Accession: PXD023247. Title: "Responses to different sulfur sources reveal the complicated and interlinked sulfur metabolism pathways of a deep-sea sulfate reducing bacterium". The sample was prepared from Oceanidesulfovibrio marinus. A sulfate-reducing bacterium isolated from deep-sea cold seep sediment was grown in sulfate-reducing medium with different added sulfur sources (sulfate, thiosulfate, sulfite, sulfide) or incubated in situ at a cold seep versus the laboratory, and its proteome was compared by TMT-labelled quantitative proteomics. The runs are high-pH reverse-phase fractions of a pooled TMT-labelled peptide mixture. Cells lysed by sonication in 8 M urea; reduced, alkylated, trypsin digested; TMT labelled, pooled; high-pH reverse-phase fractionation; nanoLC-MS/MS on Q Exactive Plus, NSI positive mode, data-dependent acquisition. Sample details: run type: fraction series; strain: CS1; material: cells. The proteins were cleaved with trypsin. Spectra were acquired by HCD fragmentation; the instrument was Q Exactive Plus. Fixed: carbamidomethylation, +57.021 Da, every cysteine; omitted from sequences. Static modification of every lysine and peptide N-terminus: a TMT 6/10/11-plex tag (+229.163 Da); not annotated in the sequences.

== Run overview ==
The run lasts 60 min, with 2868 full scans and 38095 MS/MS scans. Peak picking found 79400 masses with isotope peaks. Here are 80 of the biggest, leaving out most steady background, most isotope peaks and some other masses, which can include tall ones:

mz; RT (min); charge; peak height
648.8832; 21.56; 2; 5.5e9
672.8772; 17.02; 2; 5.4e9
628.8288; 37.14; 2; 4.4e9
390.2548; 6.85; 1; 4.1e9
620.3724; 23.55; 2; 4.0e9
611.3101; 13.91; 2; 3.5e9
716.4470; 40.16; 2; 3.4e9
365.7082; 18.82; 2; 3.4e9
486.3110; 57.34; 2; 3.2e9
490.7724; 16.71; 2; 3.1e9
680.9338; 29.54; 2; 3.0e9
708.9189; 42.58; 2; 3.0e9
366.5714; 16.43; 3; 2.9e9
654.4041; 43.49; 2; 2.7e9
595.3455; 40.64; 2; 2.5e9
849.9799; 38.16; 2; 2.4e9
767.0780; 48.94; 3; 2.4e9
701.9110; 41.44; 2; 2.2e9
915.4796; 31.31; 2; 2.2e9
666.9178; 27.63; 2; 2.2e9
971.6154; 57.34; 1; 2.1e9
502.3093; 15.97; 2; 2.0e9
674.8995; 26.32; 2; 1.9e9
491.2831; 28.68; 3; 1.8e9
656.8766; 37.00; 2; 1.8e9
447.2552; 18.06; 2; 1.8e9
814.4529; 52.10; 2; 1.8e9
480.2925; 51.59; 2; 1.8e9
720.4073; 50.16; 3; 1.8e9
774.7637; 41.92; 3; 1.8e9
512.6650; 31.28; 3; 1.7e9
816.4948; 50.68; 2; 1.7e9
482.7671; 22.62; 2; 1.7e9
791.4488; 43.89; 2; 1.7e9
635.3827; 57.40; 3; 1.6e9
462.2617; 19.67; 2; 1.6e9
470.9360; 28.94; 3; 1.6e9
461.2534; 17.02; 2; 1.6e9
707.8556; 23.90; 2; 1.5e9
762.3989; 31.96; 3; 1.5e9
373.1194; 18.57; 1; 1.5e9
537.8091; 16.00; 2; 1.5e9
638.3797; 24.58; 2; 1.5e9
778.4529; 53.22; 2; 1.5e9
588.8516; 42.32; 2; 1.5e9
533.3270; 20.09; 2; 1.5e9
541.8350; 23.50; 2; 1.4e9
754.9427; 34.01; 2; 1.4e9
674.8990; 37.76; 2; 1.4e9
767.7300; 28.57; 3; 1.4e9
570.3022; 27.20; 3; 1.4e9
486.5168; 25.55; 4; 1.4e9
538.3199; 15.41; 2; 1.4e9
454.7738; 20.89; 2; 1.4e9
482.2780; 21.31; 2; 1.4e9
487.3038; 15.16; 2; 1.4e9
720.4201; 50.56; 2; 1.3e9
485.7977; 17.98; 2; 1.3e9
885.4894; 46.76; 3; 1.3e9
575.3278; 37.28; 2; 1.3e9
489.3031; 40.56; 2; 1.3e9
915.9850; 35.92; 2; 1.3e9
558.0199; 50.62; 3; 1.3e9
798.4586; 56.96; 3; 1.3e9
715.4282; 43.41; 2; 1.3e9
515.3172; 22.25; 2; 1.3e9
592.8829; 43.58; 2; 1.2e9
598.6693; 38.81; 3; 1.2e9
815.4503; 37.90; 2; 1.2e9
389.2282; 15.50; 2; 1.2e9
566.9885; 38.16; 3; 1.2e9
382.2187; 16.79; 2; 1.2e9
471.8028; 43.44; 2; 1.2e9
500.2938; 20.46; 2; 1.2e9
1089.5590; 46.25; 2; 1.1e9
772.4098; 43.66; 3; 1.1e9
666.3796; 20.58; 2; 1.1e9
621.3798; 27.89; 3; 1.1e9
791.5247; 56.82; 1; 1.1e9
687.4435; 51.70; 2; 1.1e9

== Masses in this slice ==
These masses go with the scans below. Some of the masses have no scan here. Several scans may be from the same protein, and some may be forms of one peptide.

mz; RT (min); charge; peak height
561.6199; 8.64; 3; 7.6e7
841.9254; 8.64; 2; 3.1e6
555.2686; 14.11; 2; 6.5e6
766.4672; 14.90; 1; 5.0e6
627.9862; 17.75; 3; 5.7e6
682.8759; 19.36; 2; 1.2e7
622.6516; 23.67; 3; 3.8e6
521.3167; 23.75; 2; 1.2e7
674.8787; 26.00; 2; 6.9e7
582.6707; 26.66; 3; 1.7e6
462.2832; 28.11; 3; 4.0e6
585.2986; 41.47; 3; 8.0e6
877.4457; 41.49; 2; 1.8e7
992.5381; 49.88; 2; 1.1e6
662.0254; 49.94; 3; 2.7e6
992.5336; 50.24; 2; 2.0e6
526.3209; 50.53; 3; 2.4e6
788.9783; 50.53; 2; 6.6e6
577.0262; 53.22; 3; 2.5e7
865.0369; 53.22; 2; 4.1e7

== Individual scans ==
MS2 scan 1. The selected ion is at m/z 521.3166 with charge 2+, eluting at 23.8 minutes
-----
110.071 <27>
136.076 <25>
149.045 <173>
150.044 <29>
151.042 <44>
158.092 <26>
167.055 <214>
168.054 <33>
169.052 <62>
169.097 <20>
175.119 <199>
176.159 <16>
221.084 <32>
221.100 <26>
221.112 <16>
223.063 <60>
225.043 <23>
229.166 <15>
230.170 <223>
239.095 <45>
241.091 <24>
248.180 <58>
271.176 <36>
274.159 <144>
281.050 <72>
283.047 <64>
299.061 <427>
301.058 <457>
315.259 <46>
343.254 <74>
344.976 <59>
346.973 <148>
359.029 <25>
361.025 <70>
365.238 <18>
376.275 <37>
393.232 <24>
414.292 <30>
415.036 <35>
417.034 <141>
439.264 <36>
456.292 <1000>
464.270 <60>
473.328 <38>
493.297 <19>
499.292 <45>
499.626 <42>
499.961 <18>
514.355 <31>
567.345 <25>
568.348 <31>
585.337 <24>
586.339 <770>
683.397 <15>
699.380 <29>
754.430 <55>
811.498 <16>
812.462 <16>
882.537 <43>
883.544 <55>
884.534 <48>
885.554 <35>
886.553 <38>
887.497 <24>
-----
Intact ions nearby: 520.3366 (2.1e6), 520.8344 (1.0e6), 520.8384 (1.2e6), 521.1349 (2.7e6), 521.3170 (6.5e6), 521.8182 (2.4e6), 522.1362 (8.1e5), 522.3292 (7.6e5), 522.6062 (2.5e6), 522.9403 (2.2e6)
Fragment annotation: {"175.119": "y1 +R", "456.292": "y4 +PAL", "699.380": "y7 +AGD", "343.254": "b1 +I", "414.292": "b2 +A", "586.339": "b4 +GD", "683.397": "b5 +P", "754.430": "b6 +A", "158.092": "y1-NH3", "271.176": "y2-NH3", "439.264": "y4-NH3", "315.259": "a1", "230.170": "whole tag"}
Plausible peptides: {"IAGDPALR": "80%"}
From: CocE/NonD family hydrolase (E8L03_08330, A0ABX6NFD2), if the peptide is right

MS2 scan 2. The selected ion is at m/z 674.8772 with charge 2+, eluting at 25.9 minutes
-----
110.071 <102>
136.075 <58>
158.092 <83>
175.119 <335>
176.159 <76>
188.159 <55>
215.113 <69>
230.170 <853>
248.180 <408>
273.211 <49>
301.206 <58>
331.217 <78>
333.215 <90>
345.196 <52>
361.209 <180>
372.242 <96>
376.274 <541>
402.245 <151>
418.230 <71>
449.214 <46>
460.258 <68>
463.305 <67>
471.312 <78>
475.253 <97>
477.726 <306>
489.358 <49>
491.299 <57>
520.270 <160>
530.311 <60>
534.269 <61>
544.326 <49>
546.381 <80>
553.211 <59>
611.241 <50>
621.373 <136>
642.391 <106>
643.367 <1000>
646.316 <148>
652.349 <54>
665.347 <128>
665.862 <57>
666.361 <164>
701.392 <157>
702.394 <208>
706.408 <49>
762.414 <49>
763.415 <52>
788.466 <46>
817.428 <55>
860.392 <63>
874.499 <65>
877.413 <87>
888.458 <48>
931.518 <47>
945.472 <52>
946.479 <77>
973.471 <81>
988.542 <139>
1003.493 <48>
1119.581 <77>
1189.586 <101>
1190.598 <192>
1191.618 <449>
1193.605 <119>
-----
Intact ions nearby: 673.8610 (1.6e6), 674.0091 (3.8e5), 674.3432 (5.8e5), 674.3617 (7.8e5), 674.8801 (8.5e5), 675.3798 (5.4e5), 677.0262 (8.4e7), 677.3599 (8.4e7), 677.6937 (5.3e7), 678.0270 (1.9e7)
Fragment annotation: {"376.274": "y1 +K", "489.358": "y2 +I", "546.381": "y3 +G", "706.408": "y4 +C", "874.499": "y6 +PA", "931.518": "y7 +G", "988.542": "y8 +G", "361.209": "b1 +M", "418.230": "b2 +G", "475.253": "b3 +G", "860.392": "b7", "973.471": "b8 +I", "345.196": "y4-NH3++", "333.215": "a1", "666.361": "precursor-NH3++", "230.170": "whole tag"}
Plausible peptides: {"MGGPACGIK": "99%"}
From: Periplasmic heavy metal sensor (E8L03_18870, A0ABX6NJV0)

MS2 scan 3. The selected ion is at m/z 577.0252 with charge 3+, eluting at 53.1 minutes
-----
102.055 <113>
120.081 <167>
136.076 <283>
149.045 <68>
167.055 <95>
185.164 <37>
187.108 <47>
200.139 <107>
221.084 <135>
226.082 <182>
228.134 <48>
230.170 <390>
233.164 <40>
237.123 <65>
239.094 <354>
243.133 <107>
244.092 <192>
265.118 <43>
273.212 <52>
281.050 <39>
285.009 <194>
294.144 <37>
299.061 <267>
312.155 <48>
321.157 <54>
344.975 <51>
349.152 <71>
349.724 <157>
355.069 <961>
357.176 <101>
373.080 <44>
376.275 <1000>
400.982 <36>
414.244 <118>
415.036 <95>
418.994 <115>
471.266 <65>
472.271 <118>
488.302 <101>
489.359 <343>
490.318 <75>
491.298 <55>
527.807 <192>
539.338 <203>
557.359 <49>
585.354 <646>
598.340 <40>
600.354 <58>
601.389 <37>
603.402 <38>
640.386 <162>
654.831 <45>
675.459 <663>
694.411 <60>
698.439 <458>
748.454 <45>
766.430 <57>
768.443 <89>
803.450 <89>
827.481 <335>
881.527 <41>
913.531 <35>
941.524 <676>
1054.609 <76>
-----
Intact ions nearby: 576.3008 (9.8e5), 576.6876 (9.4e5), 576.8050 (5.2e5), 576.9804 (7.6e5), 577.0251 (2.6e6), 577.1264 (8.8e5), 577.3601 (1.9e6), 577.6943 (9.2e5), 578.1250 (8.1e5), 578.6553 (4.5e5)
Fragment annotation: {"376.275": "y1 +K", "489.359": "y2 +L", "675.459": "y4 +VS", "472.271": "b3 +NAG", "585.354": "b4 +L", "698.439": "b5 +L", "827.481": "b6 +E", "941.524": "b7 +N", "1054.609": "b8 +I", "557.359": "a4", "913.531": "a7", "187.108": "internal VS", "200.139": "internal NI-CO", "226.082": "internal EN-H2O", "228.134": "internal NI", "243.133": "internal LE", "244.092": "internal EN", "357.176": "internal LEN", "102.055": "imm(E)", "230.170": "whole tag"}
Plausible peptides: {"NAGLLENIVSLK": "99%"}
From: ADP-L-glycero-D-manno-heptose-6-epimerase (rfaD, A0ABX6NHY5)

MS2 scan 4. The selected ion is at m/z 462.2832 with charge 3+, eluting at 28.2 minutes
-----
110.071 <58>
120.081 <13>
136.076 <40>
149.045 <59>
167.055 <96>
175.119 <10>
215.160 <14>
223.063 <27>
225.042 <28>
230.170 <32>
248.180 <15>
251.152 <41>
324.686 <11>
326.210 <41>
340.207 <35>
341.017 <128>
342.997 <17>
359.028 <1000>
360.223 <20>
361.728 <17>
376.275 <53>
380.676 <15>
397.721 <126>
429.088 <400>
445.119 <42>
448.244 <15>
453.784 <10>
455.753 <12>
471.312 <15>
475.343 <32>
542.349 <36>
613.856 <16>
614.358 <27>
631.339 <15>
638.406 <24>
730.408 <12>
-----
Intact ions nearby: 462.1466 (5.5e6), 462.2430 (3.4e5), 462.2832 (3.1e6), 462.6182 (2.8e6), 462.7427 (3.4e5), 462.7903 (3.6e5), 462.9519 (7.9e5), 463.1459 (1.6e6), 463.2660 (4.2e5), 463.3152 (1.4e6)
Fragment annotation: {"376.275": "y1 +K", "475.343": "y2 +V", "638.406": "y3 +Y", "251.152": "b2++ +RD", "324.686": "b3++ +F", "455.753": "b5++ +VY", "631.339": "b3-NH3", "730.408": "b4-NH3", "120.081": "imm(F)", "136.076": "imm(Y)", "230.170": "whole tag"}
Plausible peptides: {"RDFVYVK": "90%"}
From: ADP-L-glycero-D-manno-heptose-6-epimerase (rfaD, A0ABX6NHY5)

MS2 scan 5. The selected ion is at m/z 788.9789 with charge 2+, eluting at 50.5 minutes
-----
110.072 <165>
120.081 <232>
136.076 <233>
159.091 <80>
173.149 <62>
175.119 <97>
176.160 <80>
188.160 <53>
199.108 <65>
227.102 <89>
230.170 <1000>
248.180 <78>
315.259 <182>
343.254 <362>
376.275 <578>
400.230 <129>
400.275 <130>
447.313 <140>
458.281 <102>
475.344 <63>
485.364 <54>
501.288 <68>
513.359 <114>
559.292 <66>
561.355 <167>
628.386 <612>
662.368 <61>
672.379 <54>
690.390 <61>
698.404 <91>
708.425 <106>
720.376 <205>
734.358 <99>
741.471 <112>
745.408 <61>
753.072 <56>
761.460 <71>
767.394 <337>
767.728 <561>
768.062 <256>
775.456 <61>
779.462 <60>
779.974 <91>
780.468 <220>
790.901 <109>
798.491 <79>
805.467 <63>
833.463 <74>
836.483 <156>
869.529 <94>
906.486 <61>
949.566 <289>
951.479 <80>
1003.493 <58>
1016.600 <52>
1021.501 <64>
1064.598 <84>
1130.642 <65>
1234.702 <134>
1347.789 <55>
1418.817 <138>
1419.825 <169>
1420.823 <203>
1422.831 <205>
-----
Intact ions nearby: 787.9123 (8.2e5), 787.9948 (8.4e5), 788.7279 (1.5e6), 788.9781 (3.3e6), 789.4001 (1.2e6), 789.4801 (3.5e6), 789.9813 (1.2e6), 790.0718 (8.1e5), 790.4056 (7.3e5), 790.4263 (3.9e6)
Fragment annotation: {"376.275": "y1 +K", "447.313": "y2 +A", "561.355": "y3 +N", "708.425": "y4 +F", "779.462": "y5 +A", "836.483": "y6 +G", "949.566": "y7 +L", "1064.598": "y8 +D", "1234.702": "y10 +GL", "343.254": "b1 +L", "400.275": "b2 +G", "513.359": "b3 +L", "628.386": "b4 +D", "741.471": "b5 +L", "798.491": "b6 +G", "869.529": "b7 +A", "1016.600": "b8 +F", "1130.642": "b9 +N", "315.259": "a1", "485.364": "a3", "779.974": "precursor-H2O++", "780.468": "precursor-NH3++", "120.081": "imm(F)", "230.170": "whole tag"}
Plausible peptides: {"LGLDLGAFNAK": "99%"}
From: Bifunctional oligoribonuclease/PAP phosphatase NrnA (E8L03_17500, A0ABX6NLN2)

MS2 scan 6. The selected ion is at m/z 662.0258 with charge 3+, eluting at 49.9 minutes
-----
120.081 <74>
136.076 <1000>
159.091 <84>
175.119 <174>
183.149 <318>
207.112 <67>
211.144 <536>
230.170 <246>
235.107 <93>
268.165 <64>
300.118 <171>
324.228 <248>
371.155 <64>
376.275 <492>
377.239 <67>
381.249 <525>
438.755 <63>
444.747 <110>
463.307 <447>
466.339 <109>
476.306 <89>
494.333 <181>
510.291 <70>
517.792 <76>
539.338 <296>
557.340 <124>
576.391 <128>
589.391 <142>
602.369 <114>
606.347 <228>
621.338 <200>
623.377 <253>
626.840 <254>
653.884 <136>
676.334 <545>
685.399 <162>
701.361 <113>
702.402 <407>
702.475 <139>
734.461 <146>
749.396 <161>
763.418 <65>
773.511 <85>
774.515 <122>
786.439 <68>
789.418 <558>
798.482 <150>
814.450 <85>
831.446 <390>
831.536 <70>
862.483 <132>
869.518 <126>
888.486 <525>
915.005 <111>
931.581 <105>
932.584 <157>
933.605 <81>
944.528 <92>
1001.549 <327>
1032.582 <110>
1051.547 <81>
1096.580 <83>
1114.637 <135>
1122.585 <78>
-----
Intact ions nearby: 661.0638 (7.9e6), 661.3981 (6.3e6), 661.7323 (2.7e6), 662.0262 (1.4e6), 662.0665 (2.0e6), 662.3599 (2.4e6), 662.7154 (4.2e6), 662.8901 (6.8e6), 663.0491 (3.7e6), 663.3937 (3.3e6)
Fragment annotation: {"175.119": "y1 +R", "621.338": "y5", "749.396": "y6 +Q", "862.483": "y7 +L", "1096.580": "y9 +YA", "676.334": "b4", "789.418": "b5 +I", "888.486": "b6 +V", "1051.547": "b7 +Y", "1122.585": "b8 +A", "557.340": "y5-CH4SO", "685.399": "y6-CH4SO", "798.482": "y7-CH4SO", "869.518": "y8-CH4SO", "1032.582": "y9-CH4SO", "136.076": "imm(Y)", "230.170": "whole tag"}
Plausible peptides: {"TTEDIVYALQTM[Oxidation]VVR": "99%"}
From: Methylthioribose-1-phosphate isomerase (mtnA, A0A6P1ZH20)

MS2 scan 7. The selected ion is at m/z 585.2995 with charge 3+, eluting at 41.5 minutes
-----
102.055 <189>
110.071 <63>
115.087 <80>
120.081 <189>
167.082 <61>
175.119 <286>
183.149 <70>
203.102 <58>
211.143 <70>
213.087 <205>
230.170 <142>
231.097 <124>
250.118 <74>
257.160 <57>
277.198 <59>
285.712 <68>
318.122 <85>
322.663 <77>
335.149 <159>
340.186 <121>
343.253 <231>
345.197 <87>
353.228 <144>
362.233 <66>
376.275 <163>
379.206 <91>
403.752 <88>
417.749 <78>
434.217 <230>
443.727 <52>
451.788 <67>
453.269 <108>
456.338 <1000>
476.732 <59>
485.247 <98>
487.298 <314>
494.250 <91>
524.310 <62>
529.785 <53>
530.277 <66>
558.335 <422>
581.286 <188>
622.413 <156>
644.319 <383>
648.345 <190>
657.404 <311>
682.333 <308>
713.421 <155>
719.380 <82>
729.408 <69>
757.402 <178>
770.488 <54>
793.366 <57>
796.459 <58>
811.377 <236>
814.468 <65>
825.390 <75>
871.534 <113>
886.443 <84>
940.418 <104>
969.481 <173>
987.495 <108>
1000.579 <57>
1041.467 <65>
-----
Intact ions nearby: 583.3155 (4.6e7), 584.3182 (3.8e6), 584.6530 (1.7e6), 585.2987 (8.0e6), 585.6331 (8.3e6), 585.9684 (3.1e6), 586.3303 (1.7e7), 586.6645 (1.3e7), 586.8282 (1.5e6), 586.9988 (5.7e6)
Fragment annotation: {"175.119": "y1 +R", "335.149": "y2 +C", "434.217": "y3 +V", "581.286": "y4 +F", "682.333": "y5 +T", "811.377": "y6 +E", "940.418": "y7 +E", "1041.467": "y8 +T", "343.253": "b1 +L", "456.338": "b2 +L", "713.421": "b4 +PC", "814.468": "b5 +T", "318.122": "y2-NH3", "793.366": "y6-H2O", "796.459": "b5-H2O", "102.055": "imm(E)", "120.081": "imm(F)", "230.170": "whole tag"}
Plausible peptides: {"LLPCTEETFVCR": "99%"}
From: Methylthioribose-1-phosphate isomerase (mtnA, A0A6P1ZH20)

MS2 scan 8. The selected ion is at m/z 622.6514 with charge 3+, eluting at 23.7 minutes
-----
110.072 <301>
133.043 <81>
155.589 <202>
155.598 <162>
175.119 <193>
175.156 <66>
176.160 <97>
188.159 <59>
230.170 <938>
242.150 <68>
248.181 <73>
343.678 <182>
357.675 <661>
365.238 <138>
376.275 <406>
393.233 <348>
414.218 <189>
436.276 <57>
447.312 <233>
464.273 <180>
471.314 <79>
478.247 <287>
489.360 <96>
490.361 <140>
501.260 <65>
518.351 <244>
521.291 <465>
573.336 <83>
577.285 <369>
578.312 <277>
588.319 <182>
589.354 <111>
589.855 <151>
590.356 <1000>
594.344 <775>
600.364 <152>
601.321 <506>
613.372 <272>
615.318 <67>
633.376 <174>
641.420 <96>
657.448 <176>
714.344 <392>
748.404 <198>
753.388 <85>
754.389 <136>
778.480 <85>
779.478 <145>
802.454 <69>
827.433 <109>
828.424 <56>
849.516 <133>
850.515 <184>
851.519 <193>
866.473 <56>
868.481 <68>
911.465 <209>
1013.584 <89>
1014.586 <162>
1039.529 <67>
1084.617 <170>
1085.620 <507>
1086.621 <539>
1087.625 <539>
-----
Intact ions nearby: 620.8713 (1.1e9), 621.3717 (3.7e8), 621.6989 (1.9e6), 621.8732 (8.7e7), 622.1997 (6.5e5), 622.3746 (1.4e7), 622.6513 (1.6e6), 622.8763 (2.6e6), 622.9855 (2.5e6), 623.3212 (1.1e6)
Fragment annotation: {"376.275": "y1 +K", "447.312": "y2 +A", "518.351": "y3 +A", "633.376": "y4 +D", "748.404": "y5 +D", "911.465": "y6 +Y", "1039.529": "y7 +Q", "577.285": "b3 +MTD", "714.344": "b4 +H", "357.675": "b4++", "827.433": "b5 +I", "414.218": "b5++", "478.247": "b6++ +Q", "110.072": "imm(H)", "230.170": "whole tag"}
Plausible peptides: {"MTDHIQYDDAAK": "90%"}
From: Methylthioribose-1-phosphate isomerase (mtnA, A0A6P1ZH20)

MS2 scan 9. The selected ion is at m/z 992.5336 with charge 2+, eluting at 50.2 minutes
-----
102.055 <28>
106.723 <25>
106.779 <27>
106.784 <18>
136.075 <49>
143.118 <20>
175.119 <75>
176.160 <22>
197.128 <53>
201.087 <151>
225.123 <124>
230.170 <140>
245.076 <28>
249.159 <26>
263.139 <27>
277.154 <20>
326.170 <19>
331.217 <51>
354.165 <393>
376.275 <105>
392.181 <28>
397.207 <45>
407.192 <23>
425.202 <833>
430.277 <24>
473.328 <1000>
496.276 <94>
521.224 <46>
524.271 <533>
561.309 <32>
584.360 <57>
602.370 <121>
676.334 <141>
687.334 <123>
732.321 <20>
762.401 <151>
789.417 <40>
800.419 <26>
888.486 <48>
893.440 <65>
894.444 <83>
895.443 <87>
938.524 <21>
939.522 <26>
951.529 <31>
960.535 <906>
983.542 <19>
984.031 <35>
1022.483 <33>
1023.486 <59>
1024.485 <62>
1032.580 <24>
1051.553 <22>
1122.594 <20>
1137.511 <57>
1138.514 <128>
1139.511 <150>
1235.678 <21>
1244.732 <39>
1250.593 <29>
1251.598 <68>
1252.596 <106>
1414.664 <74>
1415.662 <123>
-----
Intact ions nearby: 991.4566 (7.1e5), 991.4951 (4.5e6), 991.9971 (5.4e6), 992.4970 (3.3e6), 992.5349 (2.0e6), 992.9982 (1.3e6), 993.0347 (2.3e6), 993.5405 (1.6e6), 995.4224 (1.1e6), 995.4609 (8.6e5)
The same neutral mass as scan 6, in a different charge state and at about the same time. The peaks in common include scan 6's b4, b5, b6, b7, b8 and y1.
Fragment annotation: {"175.119": "y1 +R", "331.217": "b1 +T", "561.309": "b3 +TE", "676.334": "b4 +D", "789.417": "b5 +I", "888.486": "b6 +V", "1051.553": "b7 +Y", "1122.594": "b8 +A", "1235.678": "b9 +L", "1032.580": "y9-CH4SO", "1244.732": "y11-CH4SO", "960.535": "precursor-CH4SO++", "102.055": "imm(E)", "136.075": "imm(Y)", "230.170": "whole tag"}
Plausible peptides: {"TTEDIVYALQTM[Oxidation]VVR": "90%"}
From: Methylthioribose-1-phosphate isomerase (mtnA, A0A6P1ZH20)

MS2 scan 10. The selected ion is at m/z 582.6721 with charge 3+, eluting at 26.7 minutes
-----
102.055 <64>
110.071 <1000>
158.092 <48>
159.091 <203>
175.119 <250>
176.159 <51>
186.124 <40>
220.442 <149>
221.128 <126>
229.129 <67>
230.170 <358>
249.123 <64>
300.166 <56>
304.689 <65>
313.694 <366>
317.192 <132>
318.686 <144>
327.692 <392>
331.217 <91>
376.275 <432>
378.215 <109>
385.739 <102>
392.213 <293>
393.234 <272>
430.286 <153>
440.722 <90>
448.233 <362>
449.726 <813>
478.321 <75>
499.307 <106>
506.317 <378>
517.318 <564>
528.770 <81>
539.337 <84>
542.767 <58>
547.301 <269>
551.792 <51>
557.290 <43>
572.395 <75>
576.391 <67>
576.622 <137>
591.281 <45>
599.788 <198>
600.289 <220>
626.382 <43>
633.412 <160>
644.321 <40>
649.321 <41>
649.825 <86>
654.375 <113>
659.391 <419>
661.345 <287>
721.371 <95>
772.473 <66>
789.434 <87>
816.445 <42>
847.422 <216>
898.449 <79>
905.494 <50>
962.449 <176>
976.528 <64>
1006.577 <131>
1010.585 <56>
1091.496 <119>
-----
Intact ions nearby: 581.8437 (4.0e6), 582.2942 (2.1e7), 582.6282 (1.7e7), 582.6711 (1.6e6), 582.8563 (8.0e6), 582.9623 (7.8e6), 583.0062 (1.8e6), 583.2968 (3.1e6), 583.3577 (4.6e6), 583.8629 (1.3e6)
Fragment annotation: {"376.275": "y1 +K", "576.391": "y3 +SL", "633.412": "y4 +G", "385.739": "y5++ +H", "721.371": "b4", "905.494": "b6 +IA", "976.528": "b7 +A", "816.445": "b5-H2O", "102.055": "imm(E)", "110.071": "imm(H)", "230.170": "whole tag"}
Plausible peptides: {"AYEQIAAHGSLK": "95%"}
From: ADP-L-glycero-D-manno-heptose-6-epimerase (rfaD, A0ABX6NHY5)
Another precursor seems to contribute: TVSHEDWNVMAAR, 3+, precursor 582.29. Ions: y1 175.119, y3 317.192, b2 430.286, y4 448.233, b3 517.318, y5 547.301, b4 654.375, y6 661.345, y7 847.422, b6 898.449, y8 962.449, y9 1091.496

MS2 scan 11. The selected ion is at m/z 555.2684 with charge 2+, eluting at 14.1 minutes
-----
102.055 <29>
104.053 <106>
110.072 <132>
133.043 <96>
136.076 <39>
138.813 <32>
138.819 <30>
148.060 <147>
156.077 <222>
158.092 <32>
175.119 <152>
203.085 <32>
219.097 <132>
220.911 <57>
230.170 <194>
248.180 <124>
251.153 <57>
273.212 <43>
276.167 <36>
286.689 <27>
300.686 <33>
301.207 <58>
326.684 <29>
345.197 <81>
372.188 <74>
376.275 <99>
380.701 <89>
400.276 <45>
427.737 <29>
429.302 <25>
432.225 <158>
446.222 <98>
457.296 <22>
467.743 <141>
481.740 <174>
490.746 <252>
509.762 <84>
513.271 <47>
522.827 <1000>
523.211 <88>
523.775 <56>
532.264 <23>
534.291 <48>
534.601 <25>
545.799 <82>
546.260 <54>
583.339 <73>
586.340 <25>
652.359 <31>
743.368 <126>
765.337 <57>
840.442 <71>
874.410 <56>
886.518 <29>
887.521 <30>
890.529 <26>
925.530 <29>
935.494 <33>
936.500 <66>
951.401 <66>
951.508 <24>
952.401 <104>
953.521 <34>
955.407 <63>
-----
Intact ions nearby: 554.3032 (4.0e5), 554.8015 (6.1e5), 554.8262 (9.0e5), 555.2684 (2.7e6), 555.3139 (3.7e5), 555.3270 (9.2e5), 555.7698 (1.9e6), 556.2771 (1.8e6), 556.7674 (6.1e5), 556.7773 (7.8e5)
Fragment annotation: {"148.060": "y1 +E", "219.097": "y2 +A", "765.337": "y6", "345.197": "b1 +D", "380.701": "b4++ +RVC", "446.222": "b5++ +M", "481.740": "b6++ +A", "583.339": "b3-NH3", "743.368": "b4-NH3", "372.188": "b4-NH3++", "874.410": "b5-NH3", "546.260": "precursor-H2O++", "102.055": "imm(E)", "104.053": "imm(M)", "133.043": "imm(C(cam))", "230.170": "whole tag"}
Plausible peptides: {"DRVCMAE": "95%"}
From: diguanylate cyclase (DQK91_08335, A0A6P1ZHD6)

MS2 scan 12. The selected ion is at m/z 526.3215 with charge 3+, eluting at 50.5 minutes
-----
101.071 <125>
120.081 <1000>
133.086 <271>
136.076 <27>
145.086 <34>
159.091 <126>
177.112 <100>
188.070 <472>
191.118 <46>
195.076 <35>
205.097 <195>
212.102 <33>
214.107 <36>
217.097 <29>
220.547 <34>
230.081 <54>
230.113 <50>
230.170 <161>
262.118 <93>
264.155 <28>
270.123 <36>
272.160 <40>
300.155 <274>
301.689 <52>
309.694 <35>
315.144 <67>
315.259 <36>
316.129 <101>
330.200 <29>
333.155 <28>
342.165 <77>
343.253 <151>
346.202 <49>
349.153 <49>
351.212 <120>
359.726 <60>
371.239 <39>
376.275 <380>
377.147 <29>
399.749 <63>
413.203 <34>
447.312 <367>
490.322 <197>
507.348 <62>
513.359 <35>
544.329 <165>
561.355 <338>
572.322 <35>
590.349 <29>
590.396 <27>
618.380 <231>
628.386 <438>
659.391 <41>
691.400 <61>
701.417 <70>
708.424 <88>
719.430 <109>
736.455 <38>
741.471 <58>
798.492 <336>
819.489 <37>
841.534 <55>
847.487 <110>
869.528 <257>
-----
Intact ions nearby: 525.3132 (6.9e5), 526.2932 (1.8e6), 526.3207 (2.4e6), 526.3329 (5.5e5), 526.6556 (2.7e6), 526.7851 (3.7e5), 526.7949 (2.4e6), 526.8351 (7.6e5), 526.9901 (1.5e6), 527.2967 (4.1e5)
The same neutral mass as scan 5, in a different charge state and at about the same time. Shared peaks include scan 5's b4, b5, b6, b7, y1, y2, y3 and y4.
Fragment annotation: {"376.275": "y1 +K", "447.312": "y2 +A", "561.355": "y3 +N", "708.424": "y4 +F", "343.253": "b1 +L", "513.359": "b3 +GL", "628.386": "b4 +D", "741.471": "b5 +L", "798.492": "b6 +G", "869.528": "b7 +A", "544.329": "y3-NH3", "691.400": "y4-NH3", "346.202": "y4-NH3++", "315.259": "a1", "841.534": "a7", "262.118": "internal FN", "333.155": "internal AFN", "120.081": "imm(F)", "230.170": "whole tag"}
Plausible peptides: {"LGLDLGAFNAK": "99%"}
From: Bifunctional oligoribonuclease/PAP phosphatase NrnA (E8L03_17500, A0ABX6NLN2)

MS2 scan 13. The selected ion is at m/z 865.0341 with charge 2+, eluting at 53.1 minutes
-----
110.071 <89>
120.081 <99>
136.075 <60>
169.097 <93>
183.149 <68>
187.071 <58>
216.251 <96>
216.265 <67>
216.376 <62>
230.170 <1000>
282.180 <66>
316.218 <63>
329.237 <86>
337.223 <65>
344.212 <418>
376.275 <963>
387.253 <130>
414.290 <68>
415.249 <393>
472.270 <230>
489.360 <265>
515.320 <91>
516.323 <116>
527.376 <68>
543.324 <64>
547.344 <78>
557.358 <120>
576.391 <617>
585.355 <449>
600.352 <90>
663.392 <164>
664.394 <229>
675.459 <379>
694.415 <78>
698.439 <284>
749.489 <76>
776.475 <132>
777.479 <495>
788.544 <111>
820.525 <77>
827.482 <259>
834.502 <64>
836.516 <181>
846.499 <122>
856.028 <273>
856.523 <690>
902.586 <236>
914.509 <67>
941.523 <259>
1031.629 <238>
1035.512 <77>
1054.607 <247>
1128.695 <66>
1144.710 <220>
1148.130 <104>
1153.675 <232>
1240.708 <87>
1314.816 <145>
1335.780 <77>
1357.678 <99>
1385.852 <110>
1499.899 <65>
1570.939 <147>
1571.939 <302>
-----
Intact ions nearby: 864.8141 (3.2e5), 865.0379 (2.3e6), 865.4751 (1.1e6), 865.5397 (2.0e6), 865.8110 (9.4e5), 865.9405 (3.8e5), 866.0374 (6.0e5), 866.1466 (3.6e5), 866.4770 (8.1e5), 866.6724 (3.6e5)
The same neutral mass as scan 3, in a different charge state and at about the same time. Recurring here: that scan's b4, b5, b6, b7, b8, y1, y2 and y4.
Fragment annotation: {"376.275": "y1 +K", "489.360": "y2 +L", "576.391": "y3 +S", "675.459": "y4 +V", "788.544": "y5 +I", "902.586": "y6 +N", "1031.629": "y7 +E", "516.323": "y7++", "1144.710": "y8 +L", "1314.816": "y10 +GL", "1385.852": "y11 +A", "344.212": "b1 +N", "415.249": "b2 +A", "472.270": "b3 +G", "585.355": "b4 +L", "698.439": "b5 +L", "827.482": "b6 +E", "941.523": "b7 +N", "1054.607": "b8 +I", "1153.675": "b9 +V", "1240.708": "b10 +S", "1335.780": "b11-H2O", "316.218": "a1", "387.253": "a2", "557.358": "a4", "856.028": "precursor-H2O++", "856.523": "precursor-NH3++", "230.170": "whole tag"}
Plausible peptides: {"NAGLLENIVSLK": "99%"}
From: ADP-L-glycero-D-manno-heptose-6-epimerase (rfaD, A0ABX6NHY5)

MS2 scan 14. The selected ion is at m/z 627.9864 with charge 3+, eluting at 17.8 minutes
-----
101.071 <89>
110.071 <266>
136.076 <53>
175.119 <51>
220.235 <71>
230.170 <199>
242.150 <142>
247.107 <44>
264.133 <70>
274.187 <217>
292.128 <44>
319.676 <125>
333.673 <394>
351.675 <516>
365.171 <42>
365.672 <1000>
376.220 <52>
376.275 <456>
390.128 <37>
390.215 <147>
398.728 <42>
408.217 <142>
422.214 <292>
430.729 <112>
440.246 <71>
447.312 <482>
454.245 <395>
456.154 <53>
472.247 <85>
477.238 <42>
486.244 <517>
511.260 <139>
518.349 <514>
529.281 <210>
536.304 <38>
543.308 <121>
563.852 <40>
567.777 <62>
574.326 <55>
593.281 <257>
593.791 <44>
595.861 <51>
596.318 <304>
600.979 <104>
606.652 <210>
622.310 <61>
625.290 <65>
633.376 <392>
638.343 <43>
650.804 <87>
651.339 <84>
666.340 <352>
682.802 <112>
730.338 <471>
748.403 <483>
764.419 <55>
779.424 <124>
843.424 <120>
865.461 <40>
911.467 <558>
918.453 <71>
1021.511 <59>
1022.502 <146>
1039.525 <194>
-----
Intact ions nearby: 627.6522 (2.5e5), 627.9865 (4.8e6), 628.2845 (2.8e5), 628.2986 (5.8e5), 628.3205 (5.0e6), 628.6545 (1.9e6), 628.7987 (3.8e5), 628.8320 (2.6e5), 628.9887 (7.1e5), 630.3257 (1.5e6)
Compared with scan 8, the neutral mass is about 16.01 Da heavier. The peaks in common include scan 8's y1, y2, y3, y4, y5, y6 and y7. Shifted by that mass, divided by the ion's charge: that scan's b3 to 593.281, b4 to 730.338, b4++ to 365.672, b5 to 843.424, b5++ to 422.214.
Fragment annotation: {"376.275": "y1 +K", "447.312": "y2 +A", "518.349": "y3 +A", "633.376": "y4 +D", "748.403": "y5 +D", "911.467": "y6 +Y", "1039.525": "y7 +Q", "593.281": "b3 +M[Oxidation]TD", "730.338": "b4 +H", "365.672": "b4++", "843.424": "b5 +I", "422.214": "b5++", "486.244": "b6++ +Q", "567.777": "b7++ +Y", "625.290": "b8++ +D", "682.802": "b9++ +D", "1021.511": "y7-H2O", "1022.502": "y7-NH3", "511.260": "y7-H2O++", "529.281": "b3-CH4SO", "666.340": "b4-CH4SO", "779.424": "b5-CH4SO", "477.238": "b6-H2O++", "606.652": "precursor-CH4SO+++", "622.310": "precursor-NH3+++", "242.150": "internal IQ", "264.133": "internal QY-CO", "292.128": "internal QY", "101.071": "imm(Q)", "110.071": "imm(H)", "136.076": "imm(Y)", "230.170": "whole tag"}
Plausible peptides: {"M[Oxidation]TDHIQYDDAAK": "99%"}
From: Methylthioribose-1-phosphate isomerase (mtnA, A0A6P1ZH20)

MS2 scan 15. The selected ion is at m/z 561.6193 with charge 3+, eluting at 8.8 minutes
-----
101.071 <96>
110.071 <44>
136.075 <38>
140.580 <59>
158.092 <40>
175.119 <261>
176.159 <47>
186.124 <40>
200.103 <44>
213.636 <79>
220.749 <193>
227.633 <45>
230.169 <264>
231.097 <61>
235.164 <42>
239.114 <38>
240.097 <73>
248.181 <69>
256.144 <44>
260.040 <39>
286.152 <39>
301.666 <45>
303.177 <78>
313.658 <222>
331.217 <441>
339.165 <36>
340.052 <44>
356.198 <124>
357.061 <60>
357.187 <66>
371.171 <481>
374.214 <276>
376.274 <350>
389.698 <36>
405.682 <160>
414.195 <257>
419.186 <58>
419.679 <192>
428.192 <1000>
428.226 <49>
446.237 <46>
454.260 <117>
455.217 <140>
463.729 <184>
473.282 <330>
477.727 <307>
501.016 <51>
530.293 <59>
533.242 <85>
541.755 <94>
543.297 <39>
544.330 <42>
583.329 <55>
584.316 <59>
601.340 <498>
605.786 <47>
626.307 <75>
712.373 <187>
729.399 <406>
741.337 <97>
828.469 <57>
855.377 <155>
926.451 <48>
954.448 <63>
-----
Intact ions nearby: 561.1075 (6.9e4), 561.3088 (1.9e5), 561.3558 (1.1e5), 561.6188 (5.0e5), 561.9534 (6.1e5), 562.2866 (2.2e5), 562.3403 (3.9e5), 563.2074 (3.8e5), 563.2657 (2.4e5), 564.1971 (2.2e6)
Fragment annotation: {"175.119": "y1 +R", "303.177": "y2 +Q", "374.214": "y3 +A", "473.282": "y4 +V", "601.340": "y5 +Q", "729.399": "y6 +Q", "828.469": "y7 +V", "454.260": "b2 +SH", "227.633": "b2++", "256.144": "b3++ +G", "626.307": "b4 +D", "313.658": "b4++", "741.337": "b5 +D", "371.171": "b5++", "855.377": "b6 +N", "428.192": "b6++", "954.448": "b7 +V", "477.727": "b7++", "541.755": "b8++ +Q", "605.786": "b9++ +Q", "158.092": "y1-NH3", "286.152": "y2-NH3", "357.187": "y3-NH3", "584.316": "y5-NH3", "712.373": "y6-NH3", "419.186": "b6-H2O++", "419.679": "b6-NH3++", "533.242": "b8-NH3++", "926.451": "a7", "200.103": "internal AQ", "101.071": "imm(Q)", "110.071": "imm(H)", "230.169": "whole tag"}
Plausible peptides: {"SHGDDNVQQVAQR": "99%"}
From: Bifunctional oligoribonuclease/PAP phosphatase NrnA (E8L03_17500, A0ABX6NLN2)

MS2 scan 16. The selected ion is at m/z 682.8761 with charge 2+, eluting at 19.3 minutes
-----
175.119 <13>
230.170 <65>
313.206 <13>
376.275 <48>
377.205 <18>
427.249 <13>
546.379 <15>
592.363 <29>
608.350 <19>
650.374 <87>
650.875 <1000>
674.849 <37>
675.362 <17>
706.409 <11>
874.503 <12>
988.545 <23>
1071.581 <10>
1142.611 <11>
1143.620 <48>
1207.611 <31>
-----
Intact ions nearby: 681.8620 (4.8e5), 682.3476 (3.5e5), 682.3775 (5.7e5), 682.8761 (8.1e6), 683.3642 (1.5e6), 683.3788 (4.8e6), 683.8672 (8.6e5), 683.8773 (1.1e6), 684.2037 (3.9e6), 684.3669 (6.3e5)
Against scan 2, this peptide measures about 16.00 Da heavier. Recurring here: scan 2's y1, y3, y4, y6 and y8. Shifted by that mass: scan 2's b1 to 377.205.
Fragment annotation: {"376.275": "y1 +K", "546.379": "y3 +GI", "706.409": "y4 +C", "874.503": "y6 +PA", "988.545": "y8 +GG", "377.205": "b1 +M[Oxidation]", "427.249": "b3-CH4SO", "650.875": "precursor-CH4SO++", "230.170": "whole tag"}
Plausible peptides: {"M[Oxidation]GGPACGIK": "90%"}
From: Periplasmic heavy metal sensor (E8L03_18870, A0ABX6NJV0)

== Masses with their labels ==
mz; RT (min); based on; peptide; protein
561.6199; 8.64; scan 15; SHGDDNVQQVAQR; Bifunctional oligoribonuclease/PAP phosphatase NrnA (A0ABX6NLN2)
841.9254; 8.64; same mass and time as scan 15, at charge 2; SHGDDNVQQVAQR; Bifunctional oligoribonuclease/PAP phosphatase NrnA (A0ABX6NLN2)
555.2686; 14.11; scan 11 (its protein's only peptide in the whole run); DRVCMAE; diguanylate cyclase (A0A6P1ZHD6) (rests on one peptide)
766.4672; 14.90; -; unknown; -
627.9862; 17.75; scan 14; M[Oxidation]TDHIQYDDAAK; mtnA
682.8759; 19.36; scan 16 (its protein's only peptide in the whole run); M[Oxidation]GGPACGIK; Periplasmic heavy metal sensor (A0ABX6NJV0) (rests on one peptide)
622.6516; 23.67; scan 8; MTDHIQYDDAAK; mtnA
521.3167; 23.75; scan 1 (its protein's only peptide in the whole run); IAGDPALR (uncertain); CocE/NonD family hydrolase (A0ABX6NFD2), if the peptide is right (rests on one peptide)
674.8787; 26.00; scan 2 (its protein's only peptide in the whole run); MGGPACGIK; Periplasmic heavy metal sensor (A0ABX6NJV0) (rests on one peptide)
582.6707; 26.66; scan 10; AYEQIAAHGSLK; rfaD
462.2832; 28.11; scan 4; RDFVYVK; rfaD
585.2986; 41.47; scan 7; LLPCTEETFVCR; mtnA
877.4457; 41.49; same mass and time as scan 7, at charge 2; LLPCTEETFVCR; mtnA
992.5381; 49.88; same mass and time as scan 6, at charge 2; TTEDIVYALQTM[Oxidation]VVR; mtnA
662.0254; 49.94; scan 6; TTEDIVYALQTM[Oxidation]VVR; mtnA
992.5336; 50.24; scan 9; TTEDIVYALQTM[Oxidation]VVR; mtnA
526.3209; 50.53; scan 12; LGLDLGAFNAK; Bifunctional oligoribonuclease/PAP phosphatase NrnA (A0ABX6NLN2)
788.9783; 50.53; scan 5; LGLDLGAFNAK; Bifunctional oligoribonuclease/PAP phosphatase NrnA (A0ABX6NLN2)
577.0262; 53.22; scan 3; NAGLLENIVSLK; rfaD
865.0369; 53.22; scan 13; NAGLLENIVSLK; rfaD

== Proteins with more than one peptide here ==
- Scans 3, 4, 10 and 13: 3 peptides of ADP-L-glycero-D-manno-heptose-6-epimerase (rfaD, A0ABX6NHY5). These scans cover residues 157-168, 190-201 and 217-223 of its 324 residues.
- Scans 5, 12 and 15: 2 peptides of Bifunctional oligoribonuclease/PAP phosphatase NrnA (E8L03_17500, A0ABX6NLN2). These scans cover residues 183-193 and 273-285 of its 341 residues.
- Scans 6, 7, 8, 9 and 14: 3 peptides of Methylthioribose-1-phosphate isomerase (mtnA, A0A6P1ZH20). These scans cover residues 1-12 and 21-47 of its 352 residues.